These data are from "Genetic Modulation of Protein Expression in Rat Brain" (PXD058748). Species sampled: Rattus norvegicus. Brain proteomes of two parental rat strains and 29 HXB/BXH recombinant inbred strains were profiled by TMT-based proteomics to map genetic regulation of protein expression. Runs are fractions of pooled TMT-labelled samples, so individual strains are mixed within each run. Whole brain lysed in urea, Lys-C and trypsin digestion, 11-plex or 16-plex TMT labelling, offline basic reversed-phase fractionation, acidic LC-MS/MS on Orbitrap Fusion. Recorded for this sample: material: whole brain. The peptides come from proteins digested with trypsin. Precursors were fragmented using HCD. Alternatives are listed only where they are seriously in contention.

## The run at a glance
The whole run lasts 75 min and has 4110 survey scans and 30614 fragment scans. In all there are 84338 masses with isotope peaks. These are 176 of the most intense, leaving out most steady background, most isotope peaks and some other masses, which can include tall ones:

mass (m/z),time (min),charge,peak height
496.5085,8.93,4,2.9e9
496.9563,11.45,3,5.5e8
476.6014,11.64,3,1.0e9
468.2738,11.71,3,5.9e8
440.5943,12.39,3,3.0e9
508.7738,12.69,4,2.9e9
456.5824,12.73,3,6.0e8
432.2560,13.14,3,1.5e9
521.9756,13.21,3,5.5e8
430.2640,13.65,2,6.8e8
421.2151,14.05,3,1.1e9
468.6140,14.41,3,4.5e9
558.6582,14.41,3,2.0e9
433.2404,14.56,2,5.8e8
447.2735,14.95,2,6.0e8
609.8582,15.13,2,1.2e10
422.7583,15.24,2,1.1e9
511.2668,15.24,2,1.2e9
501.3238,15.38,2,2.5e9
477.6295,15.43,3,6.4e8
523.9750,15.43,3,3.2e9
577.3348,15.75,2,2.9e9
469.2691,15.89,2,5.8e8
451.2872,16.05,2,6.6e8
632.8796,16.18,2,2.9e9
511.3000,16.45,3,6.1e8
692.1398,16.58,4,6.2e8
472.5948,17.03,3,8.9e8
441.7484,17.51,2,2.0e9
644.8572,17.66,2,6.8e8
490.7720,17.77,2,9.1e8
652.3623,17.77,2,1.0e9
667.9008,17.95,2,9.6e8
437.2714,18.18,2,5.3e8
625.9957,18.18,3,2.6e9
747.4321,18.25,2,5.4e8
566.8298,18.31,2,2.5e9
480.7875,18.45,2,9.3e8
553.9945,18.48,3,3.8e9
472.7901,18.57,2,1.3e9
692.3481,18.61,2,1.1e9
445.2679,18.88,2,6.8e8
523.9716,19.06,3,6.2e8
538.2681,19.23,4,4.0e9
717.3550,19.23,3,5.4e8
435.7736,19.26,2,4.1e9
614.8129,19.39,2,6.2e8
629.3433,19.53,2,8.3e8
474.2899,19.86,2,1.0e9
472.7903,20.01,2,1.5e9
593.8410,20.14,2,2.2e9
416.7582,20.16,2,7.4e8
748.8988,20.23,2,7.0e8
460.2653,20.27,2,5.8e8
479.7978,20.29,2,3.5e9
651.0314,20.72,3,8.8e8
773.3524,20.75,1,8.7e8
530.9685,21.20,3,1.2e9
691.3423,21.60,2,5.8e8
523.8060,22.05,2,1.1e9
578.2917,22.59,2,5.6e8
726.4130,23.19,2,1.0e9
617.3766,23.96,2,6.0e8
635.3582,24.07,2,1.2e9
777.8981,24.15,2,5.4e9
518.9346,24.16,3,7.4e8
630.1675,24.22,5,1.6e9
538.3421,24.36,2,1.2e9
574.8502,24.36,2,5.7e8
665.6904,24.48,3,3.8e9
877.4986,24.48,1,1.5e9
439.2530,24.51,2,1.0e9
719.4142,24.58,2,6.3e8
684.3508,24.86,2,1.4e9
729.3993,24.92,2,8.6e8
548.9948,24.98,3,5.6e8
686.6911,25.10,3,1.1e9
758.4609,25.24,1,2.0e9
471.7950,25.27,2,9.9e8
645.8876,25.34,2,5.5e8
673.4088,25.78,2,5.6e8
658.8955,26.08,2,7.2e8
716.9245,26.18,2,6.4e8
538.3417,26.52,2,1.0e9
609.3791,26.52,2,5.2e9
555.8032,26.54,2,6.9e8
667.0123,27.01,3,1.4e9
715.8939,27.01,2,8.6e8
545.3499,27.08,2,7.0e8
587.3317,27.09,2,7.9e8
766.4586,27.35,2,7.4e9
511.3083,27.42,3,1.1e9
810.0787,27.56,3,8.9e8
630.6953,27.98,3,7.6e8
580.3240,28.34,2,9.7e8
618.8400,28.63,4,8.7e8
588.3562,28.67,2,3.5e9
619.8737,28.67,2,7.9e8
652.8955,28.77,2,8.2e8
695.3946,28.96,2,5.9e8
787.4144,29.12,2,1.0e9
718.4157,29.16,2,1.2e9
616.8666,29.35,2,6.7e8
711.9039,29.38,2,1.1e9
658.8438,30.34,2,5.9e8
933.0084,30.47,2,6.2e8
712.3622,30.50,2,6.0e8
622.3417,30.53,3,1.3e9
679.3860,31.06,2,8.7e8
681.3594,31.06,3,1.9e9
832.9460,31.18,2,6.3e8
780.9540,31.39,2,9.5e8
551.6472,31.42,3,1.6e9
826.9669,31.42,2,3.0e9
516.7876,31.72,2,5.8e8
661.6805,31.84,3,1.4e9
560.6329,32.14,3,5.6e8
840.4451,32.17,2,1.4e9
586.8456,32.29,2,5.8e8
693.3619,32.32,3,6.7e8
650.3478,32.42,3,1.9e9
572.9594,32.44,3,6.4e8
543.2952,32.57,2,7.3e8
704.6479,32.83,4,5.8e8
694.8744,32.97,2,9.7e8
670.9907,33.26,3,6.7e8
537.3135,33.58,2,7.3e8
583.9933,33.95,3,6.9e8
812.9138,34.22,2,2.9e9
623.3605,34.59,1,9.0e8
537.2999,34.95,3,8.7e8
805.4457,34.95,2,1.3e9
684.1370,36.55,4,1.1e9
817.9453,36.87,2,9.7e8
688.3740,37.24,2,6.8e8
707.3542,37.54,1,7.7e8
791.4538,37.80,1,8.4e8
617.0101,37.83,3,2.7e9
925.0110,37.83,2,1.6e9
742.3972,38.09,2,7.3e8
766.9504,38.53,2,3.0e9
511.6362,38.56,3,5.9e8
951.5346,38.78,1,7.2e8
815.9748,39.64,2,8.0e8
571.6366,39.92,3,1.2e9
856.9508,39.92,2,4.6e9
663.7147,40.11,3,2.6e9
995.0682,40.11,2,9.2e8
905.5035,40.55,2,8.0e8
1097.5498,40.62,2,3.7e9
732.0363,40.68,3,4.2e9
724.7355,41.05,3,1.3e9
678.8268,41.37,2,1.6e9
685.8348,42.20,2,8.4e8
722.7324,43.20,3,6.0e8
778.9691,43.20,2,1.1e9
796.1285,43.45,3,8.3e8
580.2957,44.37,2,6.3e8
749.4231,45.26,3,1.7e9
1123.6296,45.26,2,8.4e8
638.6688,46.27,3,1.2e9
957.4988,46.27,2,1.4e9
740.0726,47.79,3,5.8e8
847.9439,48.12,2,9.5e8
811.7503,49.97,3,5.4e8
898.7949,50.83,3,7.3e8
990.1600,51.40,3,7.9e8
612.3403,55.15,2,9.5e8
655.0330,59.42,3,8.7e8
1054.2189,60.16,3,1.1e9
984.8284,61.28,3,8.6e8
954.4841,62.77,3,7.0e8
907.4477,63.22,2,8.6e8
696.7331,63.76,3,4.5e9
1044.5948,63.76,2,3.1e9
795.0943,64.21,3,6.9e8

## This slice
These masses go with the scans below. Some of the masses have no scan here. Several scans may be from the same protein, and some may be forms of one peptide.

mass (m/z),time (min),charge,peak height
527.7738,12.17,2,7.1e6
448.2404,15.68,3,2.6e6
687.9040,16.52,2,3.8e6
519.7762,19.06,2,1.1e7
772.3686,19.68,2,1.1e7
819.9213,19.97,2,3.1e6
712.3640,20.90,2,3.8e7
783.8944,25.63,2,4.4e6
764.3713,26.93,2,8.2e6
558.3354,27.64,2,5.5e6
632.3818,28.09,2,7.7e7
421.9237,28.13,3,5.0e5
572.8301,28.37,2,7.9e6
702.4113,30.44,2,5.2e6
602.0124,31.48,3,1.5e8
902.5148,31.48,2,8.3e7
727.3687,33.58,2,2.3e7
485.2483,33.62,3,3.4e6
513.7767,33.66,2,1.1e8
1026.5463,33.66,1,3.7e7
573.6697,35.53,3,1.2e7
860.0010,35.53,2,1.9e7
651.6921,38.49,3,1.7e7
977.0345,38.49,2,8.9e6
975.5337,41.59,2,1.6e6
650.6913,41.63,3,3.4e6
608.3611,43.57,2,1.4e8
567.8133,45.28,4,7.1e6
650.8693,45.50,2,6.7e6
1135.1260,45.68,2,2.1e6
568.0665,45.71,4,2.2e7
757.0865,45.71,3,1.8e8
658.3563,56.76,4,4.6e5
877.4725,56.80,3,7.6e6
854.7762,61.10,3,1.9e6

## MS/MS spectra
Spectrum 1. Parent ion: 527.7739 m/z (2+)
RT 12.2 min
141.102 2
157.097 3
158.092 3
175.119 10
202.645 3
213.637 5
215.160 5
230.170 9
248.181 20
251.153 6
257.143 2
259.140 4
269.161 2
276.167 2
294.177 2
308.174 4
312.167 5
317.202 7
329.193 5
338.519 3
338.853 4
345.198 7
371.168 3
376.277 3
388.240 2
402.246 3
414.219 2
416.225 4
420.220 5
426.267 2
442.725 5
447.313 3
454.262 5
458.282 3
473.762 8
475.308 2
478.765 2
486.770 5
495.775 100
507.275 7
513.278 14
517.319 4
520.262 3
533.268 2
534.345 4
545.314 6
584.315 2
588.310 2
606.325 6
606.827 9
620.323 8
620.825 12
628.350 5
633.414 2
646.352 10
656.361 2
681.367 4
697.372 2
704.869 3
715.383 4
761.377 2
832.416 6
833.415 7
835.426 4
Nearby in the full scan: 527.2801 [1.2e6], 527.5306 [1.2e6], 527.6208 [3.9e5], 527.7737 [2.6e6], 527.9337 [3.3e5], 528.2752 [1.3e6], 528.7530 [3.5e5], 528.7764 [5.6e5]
Fragment assignments: y1-17 = 158.09; y1 = 175.12; cleaved tag = 230.17; y2-17 = 259.14; y2 = 276.17; a1 = 317.20; b1 = 345.20; b2 = 458.28; precursor-64^2 = 495.78; a3 = 517.32; y5-64 = 533.27; b3 = 545.31; b4-64 = 628.35; y6-64 = 646.35; b5-64 = 715.38; b5-18 = 761.38
Proposed peptide: (tmt)-DLSM(ox)STR
Probability correct: 90%

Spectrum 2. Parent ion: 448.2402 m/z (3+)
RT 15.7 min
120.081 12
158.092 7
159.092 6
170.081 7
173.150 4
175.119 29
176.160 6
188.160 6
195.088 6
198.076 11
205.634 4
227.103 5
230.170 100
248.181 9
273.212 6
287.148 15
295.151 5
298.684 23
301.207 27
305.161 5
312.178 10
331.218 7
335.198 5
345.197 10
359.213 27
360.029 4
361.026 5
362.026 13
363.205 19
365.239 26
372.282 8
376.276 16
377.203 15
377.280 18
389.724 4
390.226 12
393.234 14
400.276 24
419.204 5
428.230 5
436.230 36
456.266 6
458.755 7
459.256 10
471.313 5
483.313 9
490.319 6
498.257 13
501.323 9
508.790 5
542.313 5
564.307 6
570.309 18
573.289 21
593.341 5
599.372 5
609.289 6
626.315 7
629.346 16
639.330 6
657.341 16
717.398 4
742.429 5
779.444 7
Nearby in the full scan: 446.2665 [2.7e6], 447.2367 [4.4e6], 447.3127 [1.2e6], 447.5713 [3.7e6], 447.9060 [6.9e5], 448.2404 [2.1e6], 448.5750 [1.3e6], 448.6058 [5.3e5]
Fragment assignments: imm(F) = 120.08; y1-17 = 158.09; y1 = 175.12; cleaved tag = 230.17; y5^2 = 287.15; y2-17 = 305.16; a1 = 331.22; b1 = 359.21; y4-17 = 419.20; y4 = 436.23; b2 = 456.27; a3 = 542.31; b3 = 570.31; y5 = 573.29; a4 = 629.35; b4-18 = 639.33; b4 = 657.34
Proposed peptide: (tmt)-EPNSLHGGFR
Probability correct: 99%

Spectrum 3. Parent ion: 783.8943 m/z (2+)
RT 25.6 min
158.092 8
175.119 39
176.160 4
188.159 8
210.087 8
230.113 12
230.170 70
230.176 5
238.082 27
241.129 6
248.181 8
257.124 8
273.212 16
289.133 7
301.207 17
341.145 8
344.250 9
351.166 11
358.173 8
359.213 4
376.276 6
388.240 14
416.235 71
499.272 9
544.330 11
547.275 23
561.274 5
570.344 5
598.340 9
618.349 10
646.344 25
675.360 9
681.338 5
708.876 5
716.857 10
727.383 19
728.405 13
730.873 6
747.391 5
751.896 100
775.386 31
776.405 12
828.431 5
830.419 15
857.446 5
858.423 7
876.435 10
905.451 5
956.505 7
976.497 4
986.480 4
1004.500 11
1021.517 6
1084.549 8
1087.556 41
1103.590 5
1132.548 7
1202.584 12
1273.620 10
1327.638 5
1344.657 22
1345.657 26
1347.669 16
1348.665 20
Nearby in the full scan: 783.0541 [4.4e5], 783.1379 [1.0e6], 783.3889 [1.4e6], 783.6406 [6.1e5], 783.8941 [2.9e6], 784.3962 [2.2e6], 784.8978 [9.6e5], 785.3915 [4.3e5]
Fragment assignments: y1-17 = 158.09; y1 = 175.12; cleaved tag = 230.17; a1 = 273.21; b1 = 301.21; int TQQ = 358.17; a2 = 388.24; b2 = 416.24; b3 = 547.28; a4 = 618.35; b4 = 646.34; y6-64 = 728.41; a5 = 747.39; precursor-64^2 = 751.90; b5 = 775.39; y7-64 = 857.45; b6-18 = 858.42; b6 = 876.44; a7 = 976.50; b7-18 = 986.48; b7 = 1004.50; y9-64 = 1087.56; b8 = 1132.55; y10-64 = 1202.58
Proposed peptide: (tmt)-ADMVETQQLM(ox)R
Probability correct: 99%

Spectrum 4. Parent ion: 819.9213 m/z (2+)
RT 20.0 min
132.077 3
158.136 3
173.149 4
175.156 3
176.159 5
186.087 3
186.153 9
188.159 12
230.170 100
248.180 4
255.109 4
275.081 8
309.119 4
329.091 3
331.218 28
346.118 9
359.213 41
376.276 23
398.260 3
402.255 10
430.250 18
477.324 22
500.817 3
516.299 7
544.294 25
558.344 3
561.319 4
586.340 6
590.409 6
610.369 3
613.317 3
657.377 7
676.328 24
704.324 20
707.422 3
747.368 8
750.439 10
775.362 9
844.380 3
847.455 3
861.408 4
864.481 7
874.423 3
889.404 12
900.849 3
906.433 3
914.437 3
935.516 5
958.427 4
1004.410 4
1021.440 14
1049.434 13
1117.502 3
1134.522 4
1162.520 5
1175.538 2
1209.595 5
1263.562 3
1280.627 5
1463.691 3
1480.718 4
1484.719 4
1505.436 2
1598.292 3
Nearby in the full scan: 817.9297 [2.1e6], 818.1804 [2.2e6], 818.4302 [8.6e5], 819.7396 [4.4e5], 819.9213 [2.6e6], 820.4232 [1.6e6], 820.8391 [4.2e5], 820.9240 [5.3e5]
Fragment assignments: int AN = 186.09; cleaved tag = 230.17; int NC(cam) = 275.08; a1 = 331.22; int ANC(cam) = 346.12; b1 = 359.21; y1 = 376.28; a2 = 402.26; b2 = 430.25; y2 = 477.32; a3 = 516.30; b3 = 544.29; y3 = 590.41; a4 = 676.33; b4 = 704.32; a5 = 747.37; y4 = 750.44; b5 = 775.36; y5-17 = 847.46; a6 = 861.41; y5 = 864.48; b6 = 889.40; y6 = 935.52; a7 = 1021.44; b7 = 1049.43; a8 = 1134.52; b8 = 1162.52; y8 = 1209.60; b9 = 1263.56; y9 = 1280.63
Proposed peptide: (tmt)-EANC(cam)ANC(cam)LTK(tmt)
Probability correct: 99%

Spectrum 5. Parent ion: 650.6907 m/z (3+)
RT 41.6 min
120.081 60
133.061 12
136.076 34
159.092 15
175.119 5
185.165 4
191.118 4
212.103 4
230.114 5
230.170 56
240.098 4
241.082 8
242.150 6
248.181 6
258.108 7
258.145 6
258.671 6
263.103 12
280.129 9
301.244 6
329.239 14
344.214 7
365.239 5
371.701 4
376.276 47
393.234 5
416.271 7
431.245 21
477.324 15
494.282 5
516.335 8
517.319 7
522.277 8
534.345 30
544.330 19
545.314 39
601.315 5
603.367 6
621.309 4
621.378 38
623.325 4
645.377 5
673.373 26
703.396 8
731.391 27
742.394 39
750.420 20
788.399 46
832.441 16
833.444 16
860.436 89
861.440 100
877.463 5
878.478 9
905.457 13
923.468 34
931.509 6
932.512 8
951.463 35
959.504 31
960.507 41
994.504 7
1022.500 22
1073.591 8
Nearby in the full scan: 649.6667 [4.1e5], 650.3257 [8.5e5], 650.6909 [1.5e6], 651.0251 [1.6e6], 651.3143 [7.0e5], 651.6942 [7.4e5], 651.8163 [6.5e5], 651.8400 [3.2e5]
Fragment assignments: imm(W) = 159.09; int QE-28 = 230.11; cleaved tag = 230.17; int QE-18 = 240.10; int IQ = 242.15; int QE = 258.11; y3-18^2 = 258.67; a1 = 301.24; b1 = 329.24; y1 = 376.28; b2 = 416.27; y2 = 477.32; y3-18 = 516.34; a3 = 517.32; y3 = 534.35; b3 = 545.31; y4-18 = 603.37; y4 = 621.38; a4 = 703.40; b4 = 731.39; y5 = 750.42; a5 = 832.44; a5 isotope = 833.44; b5 = 860.44; y6 = 878.48; a6 = 931.51; b6 = 959.50
Proposed peptide: (tmt)-VSEWEVIQESGTK(tmt)
Probability correct: 99%

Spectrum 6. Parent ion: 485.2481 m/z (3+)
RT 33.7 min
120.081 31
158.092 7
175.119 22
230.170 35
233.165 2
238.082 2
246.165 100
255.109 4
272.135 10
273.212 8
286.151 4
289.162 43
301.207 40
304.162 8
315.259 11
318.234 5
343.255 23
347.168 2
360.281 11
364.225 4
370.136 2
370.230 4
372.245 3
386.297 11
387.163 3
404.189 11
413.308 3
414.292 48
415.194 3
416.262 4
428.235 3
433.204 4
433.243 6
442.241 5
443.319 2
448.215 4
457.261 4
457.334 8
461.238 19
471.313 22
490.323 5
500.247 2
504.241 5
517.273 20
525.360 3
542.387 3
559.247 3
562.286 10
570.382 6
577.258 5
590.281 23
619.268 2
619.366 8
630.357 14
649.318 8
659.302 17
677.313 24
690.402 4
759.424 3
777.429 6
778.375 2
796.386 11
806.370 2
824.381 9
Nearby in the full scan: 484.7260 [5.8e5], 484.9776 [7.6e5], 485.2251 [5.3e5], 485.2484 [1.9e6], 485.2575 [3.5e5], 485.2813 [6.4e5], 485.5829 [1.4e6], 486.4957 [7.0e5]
Fragment assignments: imm(F) = 120.08; y1-17 = 158.09; y1 = 175.12; cleaved tag = 230.17; y2-17 = 272.14; a1 = 273.21; y2 = 289.16; b1 = 301.21; y3-17 = 387.16; y3 = 404.19; a2 = 433.24; b2 = 461.24; y4-17 = 500.25; y4 = 517.27; a3 = 562.29; b3 = 590.28; y5 = 630.36; a4 = 649.32; b4-18 = 659.30; b4 = 677.31; y6 = 777.43; a5 = 796.39; b5-18 = 806.37; b5 = 824.38
Proposed peptide: (tmt)-AC(cam)ESFLLDNR
Probability correct: 99%

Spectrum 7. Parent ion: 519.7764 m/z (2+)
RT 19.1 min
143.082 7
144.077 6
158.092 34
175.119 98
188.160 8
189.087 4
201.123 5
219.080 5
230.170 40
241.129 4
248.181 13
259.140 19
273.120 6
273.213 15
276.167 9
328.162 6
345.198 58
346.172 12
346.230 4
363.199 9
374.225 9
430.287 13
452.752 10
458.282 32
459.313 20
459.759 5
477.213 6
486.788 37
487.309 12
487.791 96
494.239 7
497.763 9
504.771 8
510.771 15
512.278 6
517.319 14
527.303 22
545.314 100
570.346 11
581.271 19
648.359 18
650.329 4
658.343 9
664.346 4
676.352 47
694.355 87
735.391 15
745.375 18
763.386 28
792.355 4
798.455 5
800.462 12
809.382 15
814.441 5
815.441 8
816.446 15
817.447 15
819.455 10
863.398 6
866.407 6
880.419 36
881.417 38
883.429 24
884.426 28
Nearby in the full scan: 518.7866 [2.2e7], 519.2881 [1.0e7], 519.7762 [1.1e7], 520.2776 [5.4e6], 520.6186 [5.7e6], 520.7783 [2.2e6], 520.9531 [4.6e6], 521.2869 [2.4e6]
Against scan 1, the neutral mass is about 16.00 Da lighter. Recurring here: that scan's b1, b2, b3, y1 and y2.
Fragment assignments: y1-17 = 158.09; y1 = 175.12; int ST = 189.09; int LS = 201.12; int SM = 219.08; cleaved tag = 230.17; y2-17 = 259.14; y2 = 276.17; b1 = 345.20; y3-17 = 346.17; y3 = 363.20; a2 = 430.29; b2 = 458.28; y4-17 = 477.21; y4 = 494.24; precursor-18^2 = 510.77; a3 = 517.32; b3-18 = 527.30; b3 = 545.31; y5 = 581.27; a4 = 648.36; b4-18 = 658.34; b4 = 676.35; y6 = 694.36; a5 = 735.39; b5-18 = 745.38; b5 = 763.39
Proposed peptide: (tmt)-DLSMSTR
Probability correct: 99%

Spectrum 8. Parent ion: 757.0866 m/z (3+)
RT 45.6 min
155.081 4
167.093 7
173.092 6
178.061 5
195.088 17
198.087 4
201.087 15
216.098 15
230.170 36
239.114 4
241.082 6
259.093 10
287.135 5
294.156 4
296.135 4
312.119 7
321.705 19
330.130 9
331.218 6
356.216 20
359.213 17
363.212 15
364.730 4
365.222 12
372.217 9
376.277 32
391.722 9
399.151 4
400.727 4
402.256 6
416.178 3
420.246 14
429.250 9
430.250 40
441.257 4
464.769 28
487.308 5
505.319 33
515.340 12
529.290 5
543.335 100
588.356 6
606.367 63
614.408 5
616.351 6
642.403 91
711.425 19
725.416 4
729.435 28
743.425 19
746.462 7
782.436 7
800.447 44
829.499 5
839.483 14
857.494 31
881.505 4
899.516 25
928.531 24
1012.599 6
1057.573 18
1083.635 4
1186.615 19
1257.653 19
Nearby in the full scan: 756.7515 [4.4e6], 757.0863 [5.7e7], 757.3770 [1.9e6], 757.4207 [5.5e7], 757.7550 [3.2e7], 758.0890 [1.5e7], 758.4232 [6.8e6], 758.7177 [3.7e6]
Fragment assignments: int GH-28 = 167.09; int AE-28 = 173.09; int GH = 195.09; int SQ-18 = 198.09; int AE = 201.09; int SQ = 216.10; cleaved tag = 230.17; int HT = 239.11; int EE-18 = 241.08; int EE = 259.09; int SQA = 287.14; int VGH = 294.16; int GHT = 296.14; int AEE-18 = 312.12; int AEE = 330.13; a1 = 331.22; b1 = 359.21; y4-18^2 = 363.21; y4^2 = 372.22; y1 = 376.28; y5-18^2 = 391.72; y5^2 = 400.73; a2 = 402.26; int SQAE = 416.18; b2 = 430.25; y6-18^2 = 441.26; y2-18 = 487.31; y2 = 505.32; a3 = 515.34; b3 = 543.34; y3-18 = 588.36; y3 = 606.37; a4 = 614.41; b4 = 642.40; b5-18 = 711.43; y4-18 = 725.42; b5 = 729.44; y4 = 743.43; y5-18 = 782.44; y5 = 800.45; a6 = 829.50; b6-18 = 839.48; b6 = 857.49; y6-18 = 881.51; y6 = 899.52; b7 = 928.53; y7 = 1012.60; b8 = 1057.57; y8 = 1083.64; b9 = 1186.62; b10 = 1257.65
Proposed peptide: (tmt)-EAIVSQAEEAIVGHTEK(tmt)
Probability correct: 99%

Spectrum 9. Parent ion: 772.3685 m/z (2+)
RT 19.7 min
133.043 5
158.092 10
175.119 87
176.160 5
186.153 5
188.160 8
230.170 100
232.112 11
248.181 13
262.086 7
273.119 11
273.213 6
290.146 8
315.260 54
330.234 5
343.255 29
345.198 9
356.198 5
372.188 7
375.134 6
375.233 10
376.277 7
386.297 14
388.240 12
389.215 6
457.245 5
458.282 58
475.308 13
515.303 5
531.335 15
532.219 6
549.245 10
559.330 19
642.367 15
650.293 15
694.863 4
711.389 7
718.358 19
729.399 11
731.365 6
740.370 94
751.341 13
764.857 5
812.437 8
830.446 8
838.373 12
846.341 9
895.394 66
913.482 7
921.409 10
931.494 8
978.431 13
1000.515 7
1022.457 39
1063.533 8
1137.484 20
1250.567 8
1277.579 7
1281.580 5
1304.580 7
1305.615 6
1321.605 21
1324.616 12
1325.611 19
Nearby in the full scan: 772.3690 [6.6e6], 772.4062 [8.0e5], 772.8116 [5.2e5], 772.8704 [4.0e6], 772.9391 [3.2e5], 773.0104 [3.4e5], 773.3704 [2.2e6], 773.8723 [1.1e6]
Fragment assignments: imm(C(cam)) = 133.04; y1-17 = 158.09; y1 = 175.12; cleaved tag = 230.17; y2-17 = 273.12; y2 = 290.15; a1 = 315.26; b1 = 343.26; y3-17 = 372.19; int C(cam)VD = 375.13; y3 = 389.22; b2 = 458.28; a3 = 531.34; y4-17 = 532.22; y4 = 549.25; b3 = 559.33; b4-64 = 642.37; y5 = 650.29; b5-64 = 729.40; precursor-64^2 = 740.37; y6 = 751.34; b6-64 = 830.45; y7 = 838.37; y8-64 = 921.41; b7-64 = 931.49; y9-64 = 1022.46; y10-64 = 1137.48; b10-64 = 1305.62
Proposed peptide: (tmt)-LDTM(ox)STTC(cam)VDR
Probability correct: 99%

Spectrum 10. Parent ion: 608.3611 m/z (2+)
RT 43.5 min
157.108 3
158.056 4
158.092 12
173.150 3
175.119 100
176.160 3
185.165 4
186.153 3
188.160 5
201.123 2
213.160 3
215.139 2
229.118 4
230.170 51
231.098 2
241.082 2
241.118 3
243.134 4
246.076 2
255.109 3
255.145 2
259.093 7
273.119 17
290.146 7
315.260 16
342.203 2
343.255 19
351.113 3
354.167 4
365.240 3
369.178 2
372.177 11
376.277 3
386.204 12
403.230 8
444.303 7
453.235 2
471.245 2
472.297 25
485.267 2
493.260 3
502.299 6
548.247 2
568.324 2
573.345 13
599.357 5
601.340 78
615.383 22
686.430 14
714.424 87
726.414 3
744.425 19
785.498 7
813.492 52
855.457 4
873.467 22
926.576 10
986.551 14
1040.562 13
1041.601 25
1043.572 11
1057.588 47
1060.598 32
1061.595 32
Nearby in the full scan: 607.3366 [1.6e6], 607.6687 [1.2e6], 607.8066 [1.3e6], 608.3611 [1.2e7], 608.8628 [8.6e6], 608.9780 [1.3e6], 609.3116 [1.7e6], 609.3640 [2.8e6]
Fragment assignments: y1-18 = 157.11; y1-17 = 158.09; y1 = 175.12; int LV-28 = 185.17; int LD-28 = 201.12; int LV = 213.16; int EL-28 = 215.14; int LD = 229.12; cleaved tag = 230.17; int EE-28 = 231.10; int EE-18 = 241.08; int EL = 243.13; int EE = 259.09; y2-17 = 273.12; y2 = 290.15; a1 = 315.26; int ELV = 342.20; b1 = 343.26; int EEL-18 = 354.17; int EEL = 372.18; y3-17 = 386.20; y3 = 403.23; a2 = 444.30; int EELV = 471.25; b2 = 472.30; y4 = 502.30; a3 = 573.35; precursor-18^2 = 599.36; b3 = 601.34; y5 = 615.38; a4 = 686.43; b4 = 714.42; y6-18 = 726.41; y6 = 744.43; a5 = 785.50; b5 = 813.49; y7-18 = 855.46; y7 = 873.47; b6 = 926.58; b7 = 1041.60
Proposed peptide: (tmt)-LEELVLDR
Probability correct: 99%

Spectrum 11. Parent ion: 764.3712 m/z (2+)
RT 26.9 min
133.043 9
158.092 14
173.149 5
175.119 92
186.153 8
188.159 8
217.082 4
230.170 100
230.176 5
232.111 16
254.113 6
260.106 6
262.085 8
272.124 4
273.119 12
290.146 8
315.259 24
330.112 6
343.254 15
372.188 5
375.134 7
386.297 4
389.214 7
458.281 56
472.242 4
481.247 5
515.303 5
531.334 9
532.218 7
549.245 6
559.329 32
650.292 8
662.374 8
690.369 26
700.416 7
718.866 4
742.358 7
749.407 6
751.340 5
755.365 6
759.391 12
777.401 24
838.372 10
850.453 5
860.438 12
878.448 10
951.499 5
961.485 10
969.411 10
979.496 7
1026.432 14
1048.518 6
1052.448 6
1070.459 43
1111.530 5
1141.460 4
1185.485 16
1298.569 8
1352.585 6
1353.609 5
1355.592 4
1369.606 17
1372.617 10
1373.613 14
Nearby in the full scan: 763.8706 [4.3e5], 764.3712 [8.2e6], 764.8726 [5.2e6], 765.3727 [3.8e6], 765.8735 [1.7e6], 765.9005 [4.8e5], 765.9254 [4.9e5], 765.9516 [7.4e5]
Compared with scan 9, the neutral mass is about 15.99 Da lighter. The peaks in common include that scan's b3, y1, y2, y3, y4, y5, y6 and y7.
Fragment assignments: imm(C(cam)) = 133.04; y1-17 = 158.09; y1 = 175.12; int DT = 217.08; cleaved tag = 230.17; int C(cam)V-28 = 232.11; int C(cam)V = 260.11; int TC(cam) = 262.09; y2-17 = 273.12; y2 = 290.15; a1 = 315.26; b1 = 343.25; y3-17 = 372.19; int C(cam)VD = 375.13; y3 = 389.21; b2 = 458.28; a3 = 531.33; y4-17 = 532.22; y4 = 549.25; b3 = 559.33; y5 = 650.29; a4 = 662.37; b4 = 690.37; a5 = 749.41; y6 = 751.34; precursor-18^2 = 755.37; b5-18 = 759.39; b5 = 777.40; y7 = 838.37; a6 = 850.45; b6-18 = 860.44; b6 = 878.45; a7 = 951.50; b7-18 = 961.49; y8 = 969.41; b7 = 979.50; y9-18 = 1052.45; y9 = 1070.46; y10 = 1185.49
Proposed peptide: (tmt)-LDTMSTTC(cam)VDR
Probability correct: 99%

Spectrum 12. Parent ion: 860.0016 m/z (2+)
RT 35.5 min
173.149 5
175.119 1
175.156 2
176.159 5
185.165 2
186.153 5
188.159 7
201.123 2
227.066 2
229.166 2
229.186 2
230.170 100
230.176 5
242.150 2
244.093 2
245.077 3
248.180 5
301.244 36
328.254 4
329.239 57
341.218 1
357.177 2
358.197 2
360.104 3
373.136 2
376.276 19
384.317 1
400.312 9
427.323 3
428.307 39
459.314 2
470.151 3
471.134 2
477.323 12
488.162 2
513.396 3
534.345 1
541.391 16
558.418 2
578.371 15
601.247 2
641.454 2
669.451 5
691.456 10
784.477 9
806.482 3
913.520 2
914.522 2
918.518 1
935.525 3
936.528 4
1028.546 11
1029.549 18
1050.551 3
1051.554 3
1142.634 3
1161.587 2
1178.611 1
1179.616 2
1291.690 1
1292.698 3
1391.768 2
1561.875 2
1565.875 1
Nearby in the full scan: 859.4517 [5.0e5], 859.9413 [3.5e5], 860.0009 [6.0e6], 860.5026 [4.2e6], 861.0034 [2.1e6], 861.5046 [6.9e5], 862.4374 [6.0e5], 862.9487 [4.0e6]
Fragment assignments: int DE-18 = 227.07; cleaved tag = 230.17; int LQ = 242.15; int QD = 244.09; int DE = 245.08; a1 = 301.24; b1 = 329.24; int VLQ = 341.22; int LQD = 357.18; int DED = 360.10; int QDE = 373.14; y1 = 376.28; a2 = 400.31; b2 = 428.31; y2-18 = 459.31; y2 = 477.32; int QDED = 488.16; a3 = 513.40; b3 = 541.39; y3 = 578.37; a4 = 641.45; b4 = 669.45; y4 = 691.46; b5 = 784.48; y5 = 806.48; b6 = 913.52; y6 = 935.53; y6 isotope = 936.53; b7 = 1028.55; y7 = 1050.55; y7 isotope = 1051.55; y8-17 = 1161.59; y8 = 1178.61; y8 isotope = 1179.62; y9 = 1291.69
Proposed peptide: (tmt)-VVLQDEDITTK(tmt)
Probability correct: 99%

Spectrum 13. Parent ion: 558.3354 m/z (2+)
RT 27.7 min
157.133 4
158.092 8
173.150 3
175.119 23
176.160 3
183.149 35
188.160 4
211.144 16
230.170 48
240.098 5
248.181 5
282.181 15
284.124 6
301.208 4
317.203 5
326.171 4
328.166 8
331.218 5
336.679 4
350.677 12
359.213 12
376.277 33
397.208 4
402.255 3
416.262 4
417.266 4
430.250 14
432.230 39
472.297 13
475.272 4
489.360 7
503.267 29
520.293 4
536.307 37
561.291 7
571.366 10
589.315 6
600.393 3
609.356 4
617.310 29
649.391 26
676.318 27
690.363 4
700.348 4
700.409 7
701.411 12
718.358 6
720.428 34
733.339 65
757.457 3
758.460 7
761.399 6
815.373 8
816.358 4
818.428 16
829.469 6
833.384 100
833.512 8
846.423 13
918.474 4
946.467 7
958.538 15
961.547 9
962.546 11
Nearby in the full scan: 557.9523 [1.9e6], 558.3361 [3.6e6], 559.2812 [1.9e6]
Fragment assignments: y1-17 = 158.09; y1 = 175.12; cleaved tag = 230.17; a1 = 331.22; b1 = 359.21; y3 = 416.26; b2 = 472.30; b3 = 571.37; b4 = 700.41; y6 = 757.46
Proposed peptide: (tmt)-ELVEQLR
Probability correct: 30%

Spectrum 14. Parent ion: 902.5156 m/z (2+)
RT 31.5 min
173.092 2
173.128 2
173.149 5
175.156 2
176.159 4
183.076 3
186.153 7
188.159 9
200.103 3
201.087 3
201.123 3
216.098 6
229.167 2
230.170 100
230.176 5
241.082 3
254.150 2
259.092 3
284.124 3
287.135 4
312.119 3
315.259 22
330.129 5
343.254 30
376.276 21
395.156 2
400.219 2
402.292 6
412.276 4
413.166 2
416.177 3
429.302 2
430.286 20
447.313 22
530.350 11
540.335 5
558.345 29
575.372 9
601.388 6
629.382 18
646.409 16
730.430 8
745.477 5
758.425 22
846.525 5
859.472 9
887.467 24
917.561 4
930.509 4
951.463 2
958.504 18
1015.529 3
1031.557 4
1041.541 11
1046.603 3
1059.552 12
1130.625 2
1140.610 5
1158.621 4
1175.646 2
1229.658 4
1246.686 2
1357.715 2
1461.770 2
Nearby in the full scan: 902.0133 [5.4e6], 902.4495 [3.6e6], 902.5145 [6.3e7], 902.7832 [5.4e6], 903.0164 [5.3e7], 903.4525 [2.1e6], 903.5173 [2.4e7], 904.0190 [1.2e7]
Fragment assignments: int AT = 173.09; int TV-28 = 173.13; int AE-18 = 183.08; int QA = 200.10; int AE = 201.09; int TV = 201.12; int SQ = 216.10; cleaved tag = 230.17; int EE-18 = 241.08; int EE = 259.09; int SQA = 287.14; int AEE-18 = 312.12; a1 = 315.26; int AEE = 330.13; b1 = 343.25; y1 = 376.28; int TVAQ = 400.22; a2 = 402.29; b2-18 = 412.28; int SQAE = 416.18; y2-18 = 429.30; b2 = 430.29; y2 = 447.31; a3 = 530.35; b3-18 = 540.34; b3 = 558.35; y3 = 575.37; a4 = 601.39; b4 = 629.38; y4 = 646.41; a5 = 730.43; y5 = 745.48; b5 = 758.43; y6 = 846.53; a6 = 859.47; b6 = 887.47; y7 = 917.56; a7 = 930.51; b7 = 958.50; a8 = 1031.56; b8-18 = 1041.54; y8 = 1046.60; b8 = 1059.55; a9 = 1130.63; b9-18 = 1140.61; b9 = 1158.62; y9 = 1175.65; b10 = 1229.66; y10 = 1246.69; b11 = 1357.72; y12 = 1461.77
Proposed peptide: (tmt)-LSQAEEATVAQAK(tmt)
Probability correct: 99%

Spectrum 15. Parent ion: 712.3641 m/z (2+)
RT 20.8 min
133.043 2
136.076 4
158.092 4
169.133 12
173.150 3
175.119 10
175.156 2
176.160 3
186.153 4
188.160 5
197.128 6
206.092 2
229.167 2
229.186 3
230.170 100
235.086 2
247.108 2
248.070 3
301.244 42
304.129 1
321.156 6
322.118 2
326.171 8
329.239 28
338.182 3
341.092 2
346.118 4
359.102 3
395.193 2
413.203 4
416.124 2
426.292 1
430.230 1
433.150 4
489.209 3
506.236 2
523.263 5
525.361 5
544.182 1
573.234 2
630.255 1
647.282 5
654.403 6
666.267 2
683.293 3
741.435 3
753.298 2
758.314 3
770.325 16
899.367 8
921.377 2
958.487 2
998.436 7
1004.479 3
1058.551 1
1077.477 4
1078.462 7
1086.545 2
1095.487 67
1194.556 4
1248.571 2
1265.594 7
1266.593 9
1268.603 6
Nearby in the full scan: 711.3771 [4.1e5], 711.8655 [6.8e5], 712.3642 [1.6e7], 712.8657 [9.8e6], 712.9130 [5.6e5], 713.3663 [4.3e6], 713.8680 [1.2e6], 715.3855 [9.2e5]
Fragment assignments: imm(C(cam)) = 133.04; imm(Y) = 136.08; y1-17 = 158.09; int PV-28 = 169.13; y1 = 175.12; int PV = 197.13; cleaved tag = 230.17; int SC(cam) = 248.07; a1 = 301.24; y2-17 = 321.16; int PVE = 326.17; b1 = 329.24; y2 = 338.18; int C(cam)GQ = 346.12; int PVES = 413.20; b2 = 426.29; int SC(cam)GQ = 433.15; y4-17 = 506.24; y4 = 523.26; b3 = 525.36; int PVESC(cam) = 573.23; int PVESC(cam)G = 630.26; b4 = 654.40; y5-17 = 666.27; y5 = 683.29; b5 = 741.44; y6-17 = 753.30; y6 = 770.33; y7 = 899.37; b7 = 958.49; y8 = 998.44; a8 = 1058.55; y9-18 = 1077.48; y9-17 = 1078.46; b8 = 1086.55; y9 = 1095.49
Proposed peptide: (tmt)-VPVESC(cam)GQYR
Probability correct: 99%

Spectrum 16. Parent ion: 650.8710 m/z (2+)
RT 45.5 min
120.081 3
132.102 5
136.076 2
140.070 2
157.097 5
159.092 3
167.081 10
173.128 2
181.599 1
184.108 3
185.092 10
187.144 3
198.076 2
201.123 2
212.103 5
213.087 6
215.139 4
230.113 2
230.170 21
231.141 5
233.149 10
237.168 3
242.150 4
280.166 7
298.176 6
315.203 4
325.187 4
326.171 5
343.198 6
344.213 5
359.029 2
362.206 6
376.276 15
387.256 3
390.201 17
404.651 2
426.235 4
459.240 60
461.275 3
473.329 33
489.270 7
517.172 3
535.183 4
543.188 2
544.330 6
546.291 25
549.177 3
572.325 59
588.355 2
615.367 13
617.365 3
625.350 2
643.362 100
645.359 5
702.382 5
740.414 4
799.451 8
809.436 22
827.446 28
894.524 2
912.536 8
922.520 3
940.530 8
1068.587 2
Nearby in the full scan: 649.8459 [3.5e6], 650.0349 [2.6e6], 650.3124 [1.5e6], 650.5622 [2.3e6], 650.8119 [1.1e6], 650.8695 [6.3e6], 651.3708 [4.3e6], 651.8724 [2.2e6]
Fragment assignments: y1 = 132.10; int PS-28 = 157.10; int PS-18 = 167.08; int SL-28 = 173.13; int PS = 185.09; int SL = 201.12; int QT-18 = 212.10; y2-18 = 215.14; int QT = 230.11; cleaved tag = 230.17; y2 = 233.15; int LQ = 242.15; int PSL-18 = 280.17; int PSL = 298.18; y3-18 = 343.20; b1 = 344.21; int PSLQ = 426.24; b2 = 459.24; a3 = 544.33; b3 = 572.33; a4 = 615.37; b4-18 = 625.35; b4 = 643.36; b5 = 740.41; a6 = 799.45; b6-18 = 809.44; b6 = 827.45; a7 = 912.54; b7-18 = 922.52; b7 = 940.53; b8 = 1068.59
Proposed peptide: (tmt)-NDLAPSLQTL
Probability correct: 99%

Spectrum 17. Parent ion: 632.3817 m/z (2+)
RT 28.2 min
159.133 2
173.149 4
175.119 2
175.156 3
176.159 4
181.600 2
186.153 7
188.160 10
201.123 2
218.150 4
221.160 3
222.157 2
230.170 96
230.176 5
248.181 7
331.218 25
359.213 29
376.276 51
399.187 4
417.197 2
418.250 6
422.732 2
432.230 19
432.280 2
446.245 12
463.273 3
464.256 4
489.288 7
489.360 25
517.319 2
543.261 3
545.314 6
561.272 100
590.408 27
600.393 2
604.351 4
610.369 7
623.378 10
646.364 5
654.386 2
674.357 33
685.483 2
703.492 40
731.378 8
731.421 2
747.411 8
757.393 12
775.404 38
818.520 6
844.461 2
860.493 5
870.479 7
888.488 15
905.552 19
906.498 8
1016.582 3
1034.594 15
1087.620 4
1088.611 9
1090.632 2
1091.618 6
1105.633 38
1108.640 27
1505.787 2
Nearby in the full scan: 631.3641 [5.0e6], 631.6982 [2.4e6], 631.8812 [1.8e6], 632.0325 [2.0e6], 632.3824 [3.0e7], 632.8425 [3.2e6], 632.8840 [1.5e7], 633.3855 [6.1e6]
Fragment assignments: cleaved tag = 230.17; a1 = 331.22; b1 = 359.21; y1 = 376.28; int SDLT = 417.20; a2 = 418.25; b2 = 446.25; y2 = 489.36; b3-18 = 543.26; b3 = 561.27; y3 = 590.41; precursor-18^2 = 623.38; a4 = 646.36; b4 = 674.36; y4-18 = 685.48; y4 = 703.49; a5 = 747.41; b5-18 = 757.39; b5 = 775.40; y5 = 818.52; a6 = 860.49; b6-18 = 870.48; b6 = 888.49; y6 = 905.55
Proposed peptide: (tmt)-ESDLTLK(tmt)
Probability correct: 99%

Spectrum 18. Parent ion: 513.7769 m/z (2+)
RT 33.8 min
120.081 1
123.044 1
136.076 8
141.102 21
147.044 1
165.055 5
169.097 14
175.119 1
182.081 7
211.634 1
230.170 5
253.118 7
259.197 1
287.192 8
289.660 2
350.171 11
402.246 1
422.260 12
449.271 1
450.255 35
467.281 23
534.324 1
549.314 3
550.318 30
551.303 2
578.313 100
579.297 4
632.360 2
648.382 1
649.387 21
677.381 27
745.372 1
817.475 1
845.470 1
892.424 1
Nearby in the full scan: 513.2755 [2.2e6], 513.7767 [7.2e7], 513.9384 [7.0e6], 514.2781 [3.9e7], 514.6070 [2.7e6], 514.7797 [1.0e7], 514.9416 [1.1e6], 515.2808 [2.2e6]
Fragment assignments: imm(Y) = 136.08; int PA-28 = 141.10; int PA = 169.10; y1 = 182.08; cleaved tag = 230.17; y2 = 253.12; a1 = 259.20; b1 = 287.19; y3 = 350.17; a2 = 422.26; b2 = 450.26; a3 = 550.32; b3 = 578.31; a4 = 649.39; b4 = 677.38; a6 = 817.48; b6 = 845.47
Proposed peptide: (tmt)-GYQVPAY
Probability correct: 99%

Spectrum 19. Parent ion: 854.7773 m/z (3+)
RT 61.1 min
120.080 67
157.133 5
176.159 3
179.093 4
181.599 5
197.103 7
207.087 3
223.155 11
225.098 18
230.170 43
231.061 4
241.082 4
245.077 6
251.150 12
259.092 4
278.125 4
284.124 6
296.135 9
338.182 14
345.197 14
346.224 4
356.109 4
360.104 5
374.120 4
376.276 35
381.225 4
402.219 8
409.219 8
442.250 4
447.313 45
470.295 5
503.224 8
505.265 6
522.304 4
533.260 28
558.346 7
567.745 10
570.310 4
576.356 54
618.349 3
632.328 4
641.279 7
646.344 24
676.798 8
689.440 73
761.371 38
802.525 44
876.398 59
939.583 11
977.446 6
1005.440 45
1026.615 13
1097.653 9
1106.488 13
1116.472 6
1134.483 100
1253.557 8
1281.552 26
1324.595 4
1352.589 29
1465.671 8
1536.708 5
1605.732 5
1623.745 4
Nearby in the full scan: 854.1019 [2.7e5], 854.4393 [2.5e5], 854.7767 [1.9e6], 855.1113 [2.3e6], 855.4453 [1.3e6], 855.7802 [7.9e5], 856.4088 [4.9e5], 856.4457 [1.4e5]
Fragment assignments: imm(F) = 120.08; int SH-28 = 197.10; int SH-18 = 207.09; int HL-28 = 223.16; int SH = 225.10; cleaved tag = 230.17; int DD = 231.06; int EE-18 = 241.08; int DE = 245.08; int HL = 251.15; int EE = 259.09; int ASH-18 = 278.13; int ASH = 296.14; int SHL = 338.18; b1 = 345.20; int DEE-18 = 356.11; int DDE = 360.10; int DEE = 374.12; y1 = 376.28; b2 = 402.22; int LASH = 409.22; y2 = 447.31; y6^2 = 470.30; a3 = 505.27; b3 = 533.26; y3-18 = 558.35; y3 = 576.36; a4 = 618.35; b4 = 646.34; y4 = 689.44; b5 = 761.37; y5 = 802.53; b6 = 876.40; y6 = 939.58; a7 = 977.45; b7 = 1005.44; y7 = 1026.62; y8 = 1097.65; a8 = 1106.49; b8-18 = 1116.47; b8 = 1134.48; a9 = 1253.56; b9 = 1281.55; a10 = 1324.60; b10 = 1352.59; b11 = 1465.67; b12 = 1536.71; b13-18 = 1605.73; b13 = 1623.75
Proposed peptide: (tmt)-DGMLDDEEFALASHLIEAK(tmt)
Probability correct: 99%

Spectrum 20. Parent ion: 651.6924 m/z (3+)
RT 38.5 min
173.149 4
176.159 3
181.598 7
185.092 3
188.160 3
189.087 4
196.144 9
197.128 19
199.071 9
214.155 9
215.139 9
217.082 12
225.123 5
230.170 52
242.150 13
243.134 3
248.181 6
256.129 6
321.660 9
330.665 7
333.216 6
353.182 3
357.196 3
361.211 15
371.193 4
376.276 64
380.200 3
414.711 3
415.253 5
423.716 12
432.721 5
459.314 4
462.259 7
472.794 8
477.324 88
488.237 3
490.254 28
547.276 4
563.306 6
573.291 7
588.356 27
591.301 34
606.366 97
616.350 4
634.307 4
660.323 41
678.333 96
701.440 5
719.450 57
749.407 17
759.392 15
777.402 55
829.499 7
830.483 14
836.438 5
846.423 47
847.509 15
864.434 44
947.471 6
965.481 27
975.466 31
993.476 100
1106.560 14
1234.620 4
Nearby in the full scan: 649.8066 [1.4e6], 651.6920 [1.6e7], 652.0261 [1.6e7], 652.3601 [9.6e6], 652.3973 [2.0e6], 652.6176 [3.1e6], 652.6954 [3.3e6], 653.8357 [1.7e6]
Fragment assignments: int TS = 189.09; int SE-18 = 199.07; int IQ-28 = 214.16; int EI-28 = 215.14; int SE = 217.08; int EI-18 = 225.12; cleaved tag = 230.17; int IQ = 242.15; int EI = 243.13; a1 = 333.22; int EIQ-18 = 353.18; b1 = 361.21; int EIQ = 371.19; y1 = 376.28; y5-18^2 = 415.25; y2-18 = 459.31; a2 = 462.26; y2 = 477.32; b2 = 490.25; a3 = 563.31; b3-18 = 573.29; y3-18 = 588.36; b3 = 591.30; y3 = 606.37; b4-18 = 660.32; b4 = 678.33; y4-18 = 701.44; y4 = 719.45; a5 = 749.41; b5-18 = 759.39; b5 = 777.40; y5-18 = 829.50; y5-17 = 830.48; a6 = 836.44; b6-18 = 846.42; y5 = 847.51; b6 = 864.43; a7 = 965.48; b7-18 = 975.47; b7 = 993.48; b8 = 1106.56; b9 = 1234.62
Proposed peptide: (tmt)-METSVSEIQIETK(tmt)
Probability correct: 99%

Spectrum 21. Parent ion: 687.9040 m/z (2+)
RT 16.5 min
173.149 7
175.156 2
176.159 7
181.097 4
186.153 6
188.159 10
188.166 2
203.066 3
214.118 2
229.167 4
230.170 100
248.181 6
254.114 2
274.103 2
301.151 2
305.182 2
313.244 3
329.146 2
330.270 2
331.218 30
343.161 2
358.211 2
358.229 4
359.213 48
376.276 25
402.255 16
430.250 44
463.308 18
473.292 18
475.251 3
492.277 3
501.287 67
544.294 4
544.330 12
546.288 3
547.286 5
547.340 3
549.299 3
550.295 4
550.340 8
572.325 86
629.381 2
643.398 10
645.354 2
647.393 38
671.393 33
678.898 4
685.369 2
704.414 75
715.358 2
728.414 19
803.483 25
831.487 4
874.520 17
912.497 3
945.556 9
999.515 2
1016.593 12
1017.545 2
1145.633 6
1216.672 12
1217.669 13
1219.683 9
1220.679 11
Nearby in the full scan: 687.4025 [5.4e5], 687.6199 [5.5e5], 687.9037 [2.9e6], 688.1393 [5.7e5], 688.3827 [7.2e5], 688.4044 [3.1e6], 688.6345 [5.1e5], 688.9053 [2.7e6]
Fragment assignments: int AAA = 214.12; cleaved tag = 230.17; int GPSS = 329.15; a1 = 331.22; b1 = 359.21; y1 = 376.28; a2 = 402.26; b2 = 430.25; y2 = 463.31; a3 = 473.29; b3 = 501.29; a4 = 544.33; y3 = 550.34; b4 = 572.33; y4-18 = 629.38; a5 = 643.40; y4 = 647.39; b5 = 671.39; precursor-18^2 = 678.90; y5 = 704.41; b6 = 728.41; y6 = 803.48; y7 = 874.52; b8 = 912.50; y8 = 945.56; y9 = 1016.59
Proposed peptide: (tmt)-EAAAVGPSSK(tmt)
Probability correct: 99%

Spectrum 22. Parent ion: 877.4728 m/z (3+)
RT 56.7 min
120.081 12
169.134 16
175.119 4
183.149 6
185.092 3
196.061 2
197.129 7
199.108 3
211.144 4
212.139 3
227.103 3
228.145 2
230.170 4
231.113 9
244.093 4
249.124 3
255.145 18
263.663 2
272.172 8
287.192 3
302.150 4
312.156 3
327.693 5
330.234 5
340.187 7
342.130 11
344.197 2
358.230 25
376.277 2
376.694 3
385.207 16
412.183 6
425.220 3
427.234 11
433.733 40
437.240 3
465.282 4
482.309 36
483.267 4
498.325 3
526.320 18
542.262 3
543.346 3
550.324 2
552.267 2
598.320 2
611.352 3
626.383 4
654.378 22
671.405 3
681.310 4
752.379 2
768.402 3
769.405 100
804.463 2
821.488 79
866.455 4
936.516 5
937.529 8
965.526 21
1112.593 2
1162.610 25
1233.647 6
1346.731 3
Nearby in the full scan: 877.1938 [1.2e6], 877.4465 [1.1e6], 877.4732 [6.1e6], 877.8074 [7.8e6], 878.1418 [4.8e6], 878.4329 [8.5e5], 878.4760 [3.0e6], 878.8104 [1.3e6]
Fragment assignments: imm(F) = 120.08; int PV-28 = 169.13; y1 = 175.12; int PL-28 = 183.15; int PV = 197.13; int PE-28 = 199.11; int PL = 211.14; int PE = 227.10; cleaved tag = 230.17; int FT-18 = 231.11; int QD = 244.09; int FT = 249.12; y2-17 = 255.15; y2 = 272.17; b1 = 287.19; int DPV = 312.16; a2 = 330.23; int PLE = 340.19; int PED = 342.13; int PVF = 344.20; b2 = 358.23; int PAQD = 412.18; int PLEP = 437.24; y4-17 = 465.28; y4 = 482.31; a4 = 498.33; b4 = 526.32; int PLEPL = 550.32; int PEDPL = 552.27; y5 = 611.35; a5 = 626.38; b5 = 654.38; int PEDPLE = 681.31; b6-17 = 752.38; b6 = 769.41; y7-17 = 804.46; y7 = 821.49; b7 = 866.46; y8 = 936.52; a8 = 937.53; b8 = 965.53; b9 = 1112.59; y10 = 1162.61; y11 = 1233.65; y12 = 1346.73
Proposed peptide: (tmt)-GAPAQDPVFTALAPEDPLEPLPR
Probability correct: 99%

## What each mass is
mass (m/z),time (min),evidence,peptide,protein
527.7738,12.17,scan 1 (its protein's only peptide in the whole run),(tmt)-DLSM(ox)STR,Zfp330 (rests on one peptide)
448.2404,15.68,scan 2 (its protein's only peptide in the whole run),(tmt)-EPNSLHGGFR,Galm (rests on one peptide)
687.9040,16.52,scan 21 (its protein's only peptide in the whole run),(tmt)-EAAAVGPSSK(tmt),Sympk (rests on one peptide)
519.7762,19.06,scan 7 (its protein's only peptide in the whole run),(tmt)-DLSMSTR,Zfp330 (rests on one peptide)
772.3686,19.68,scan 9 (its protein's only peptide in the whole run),(tmt)-LDTM(ox)STTC(cam)VDR,Ncbp1 (rests on one peptide)
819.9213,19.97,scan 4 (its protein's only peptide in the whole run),(tmt)-EANC(cam)ANC(cam)LTK(tmt),Ostm1 (rests on one peptide)
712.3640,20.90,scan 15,(tmt)-VPVESC(cam)GQYR,Plxna4
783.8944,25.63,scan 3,(tmt)-ADMVETQQLM(ox)R,Ehd2
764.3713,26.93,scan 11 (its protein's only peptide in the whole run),(tmt)-LDTMSTTC(cam)VDR,Ncbp1 (rests on one peptide)
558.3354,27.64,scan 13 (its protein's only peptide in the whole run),(tmt)-ELVEQLR (only a guess),"Lrch1, if the peptide is right (rests on one peptide)"
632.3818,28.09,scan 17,(tmt)-ESDLTLK(tmt),Plxna4
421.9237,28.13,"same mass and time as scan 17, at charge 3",(tmt)-ESDLTLK(tmt),Plxna4
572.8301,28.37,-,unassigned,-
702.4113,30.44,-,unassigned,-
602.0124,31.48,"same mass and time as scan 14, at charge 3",(tmt)-LSQAEEATVAQAK(tmt),Akap5
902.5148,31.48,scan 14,(tmt)-LSQAEEATVAQAK(tmt),Akap5
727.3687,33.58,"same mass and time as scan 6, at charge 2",(tmt)-AC(cam)ESFLLDNR,Acot11
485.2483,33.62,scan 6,(tmt)-AC(cam)ESFLLDNR,Acot11
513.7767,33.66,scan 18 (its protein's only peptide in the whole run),(tmt)-GYQVPAY,Syngr3 (rests on one peptide)
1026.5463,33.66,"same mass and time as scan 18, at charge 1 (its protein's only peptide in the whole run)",(tmt)-GYQVPAY,Syngr3 (rests on one peptide)
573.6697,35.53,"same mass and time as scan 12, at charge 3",(tmt)-VVLQDEDITTK(tmt),a variant or close relative of Plxna4
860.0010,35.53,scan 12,(tmt)-VVLQDEDITTK(tmt),a variant or close relative of Plxna4
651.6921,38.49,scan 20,(tmt)-METSVSEIQIETK(tmt),Akap5
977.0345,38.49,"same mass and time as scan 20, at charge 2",(tmt)-METSVSEIQIETK(tmt),Akap5
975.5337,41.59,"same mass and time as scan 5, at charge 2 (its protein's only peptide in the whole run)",(tmt)-VSEWEVIQESGTK(tmt),Usp13 (rests on one peptide)
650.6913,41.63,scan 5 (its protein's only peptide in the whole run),(tmt)-VSEWEVIQESGTK(tmt),Usp13 (rests on one peptide)
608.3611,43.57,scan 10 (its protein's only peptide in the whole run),(tmt)-LEELVLDR,Fbxl16 (rests on one peptide)
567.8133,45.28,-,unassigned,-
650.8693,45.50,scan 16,(tmt)-NDLAPSLQTL,Acot11
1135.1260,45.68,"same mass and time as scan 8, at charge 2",(tmt)-EAIVSQAEEAIVGHTEK(tmt),Akap5
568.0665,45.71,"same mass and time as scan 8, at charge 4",(tmt)-EAIVSQAEEAIVGHTEK(tmt),Akap5
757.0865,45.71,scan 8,(tmt)-EAIVSQAEEAIVGHTEK(tmt),Akap5
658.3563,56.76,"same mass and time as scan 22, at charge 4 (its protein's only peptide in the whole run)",(tmt)-GAPAQDPVFTALAPEDPLEPLPR,UPF0449 protein C19orf25 homolog (Q6AY72) (rests on one peptide)
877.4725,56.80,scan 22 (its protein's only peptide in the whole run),(tmt)-GAPAQDPVFTALAPEDPLEPLPR,UPF0449 protein C19orf25 homolog (Q6AY72) (rests on one peptide)
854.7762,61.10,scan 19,(tmt)-DGMLDDEEFALASHLIEAK(tmt),Ehd2

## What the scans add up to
- Scans 3 and 19: 2 peptides of EH domain-containing protein 2 (Ehd2, Q4V8H8). These scans cover residues 221-231 and 498-516 of its 543 residues.
- Scans 6 and 16: 2 peptides of Acyl-coenzyme A thioesterase 11 (Acot11, F1LX28). These scans cover residues 575-594 of its 594 residues.
- Scans 8, 14 and 20: 3 peptides of A-kinase anchoring protein 5 (Akap5, A0ABK0M644). These scans cover residues 8-20, 357-369 and 402-418 of its 721 residues.
- Scans 12, 15 and 17: 3 peptides of Plexin-A4 (Plxna4, D3ZES7) or of its close relatives.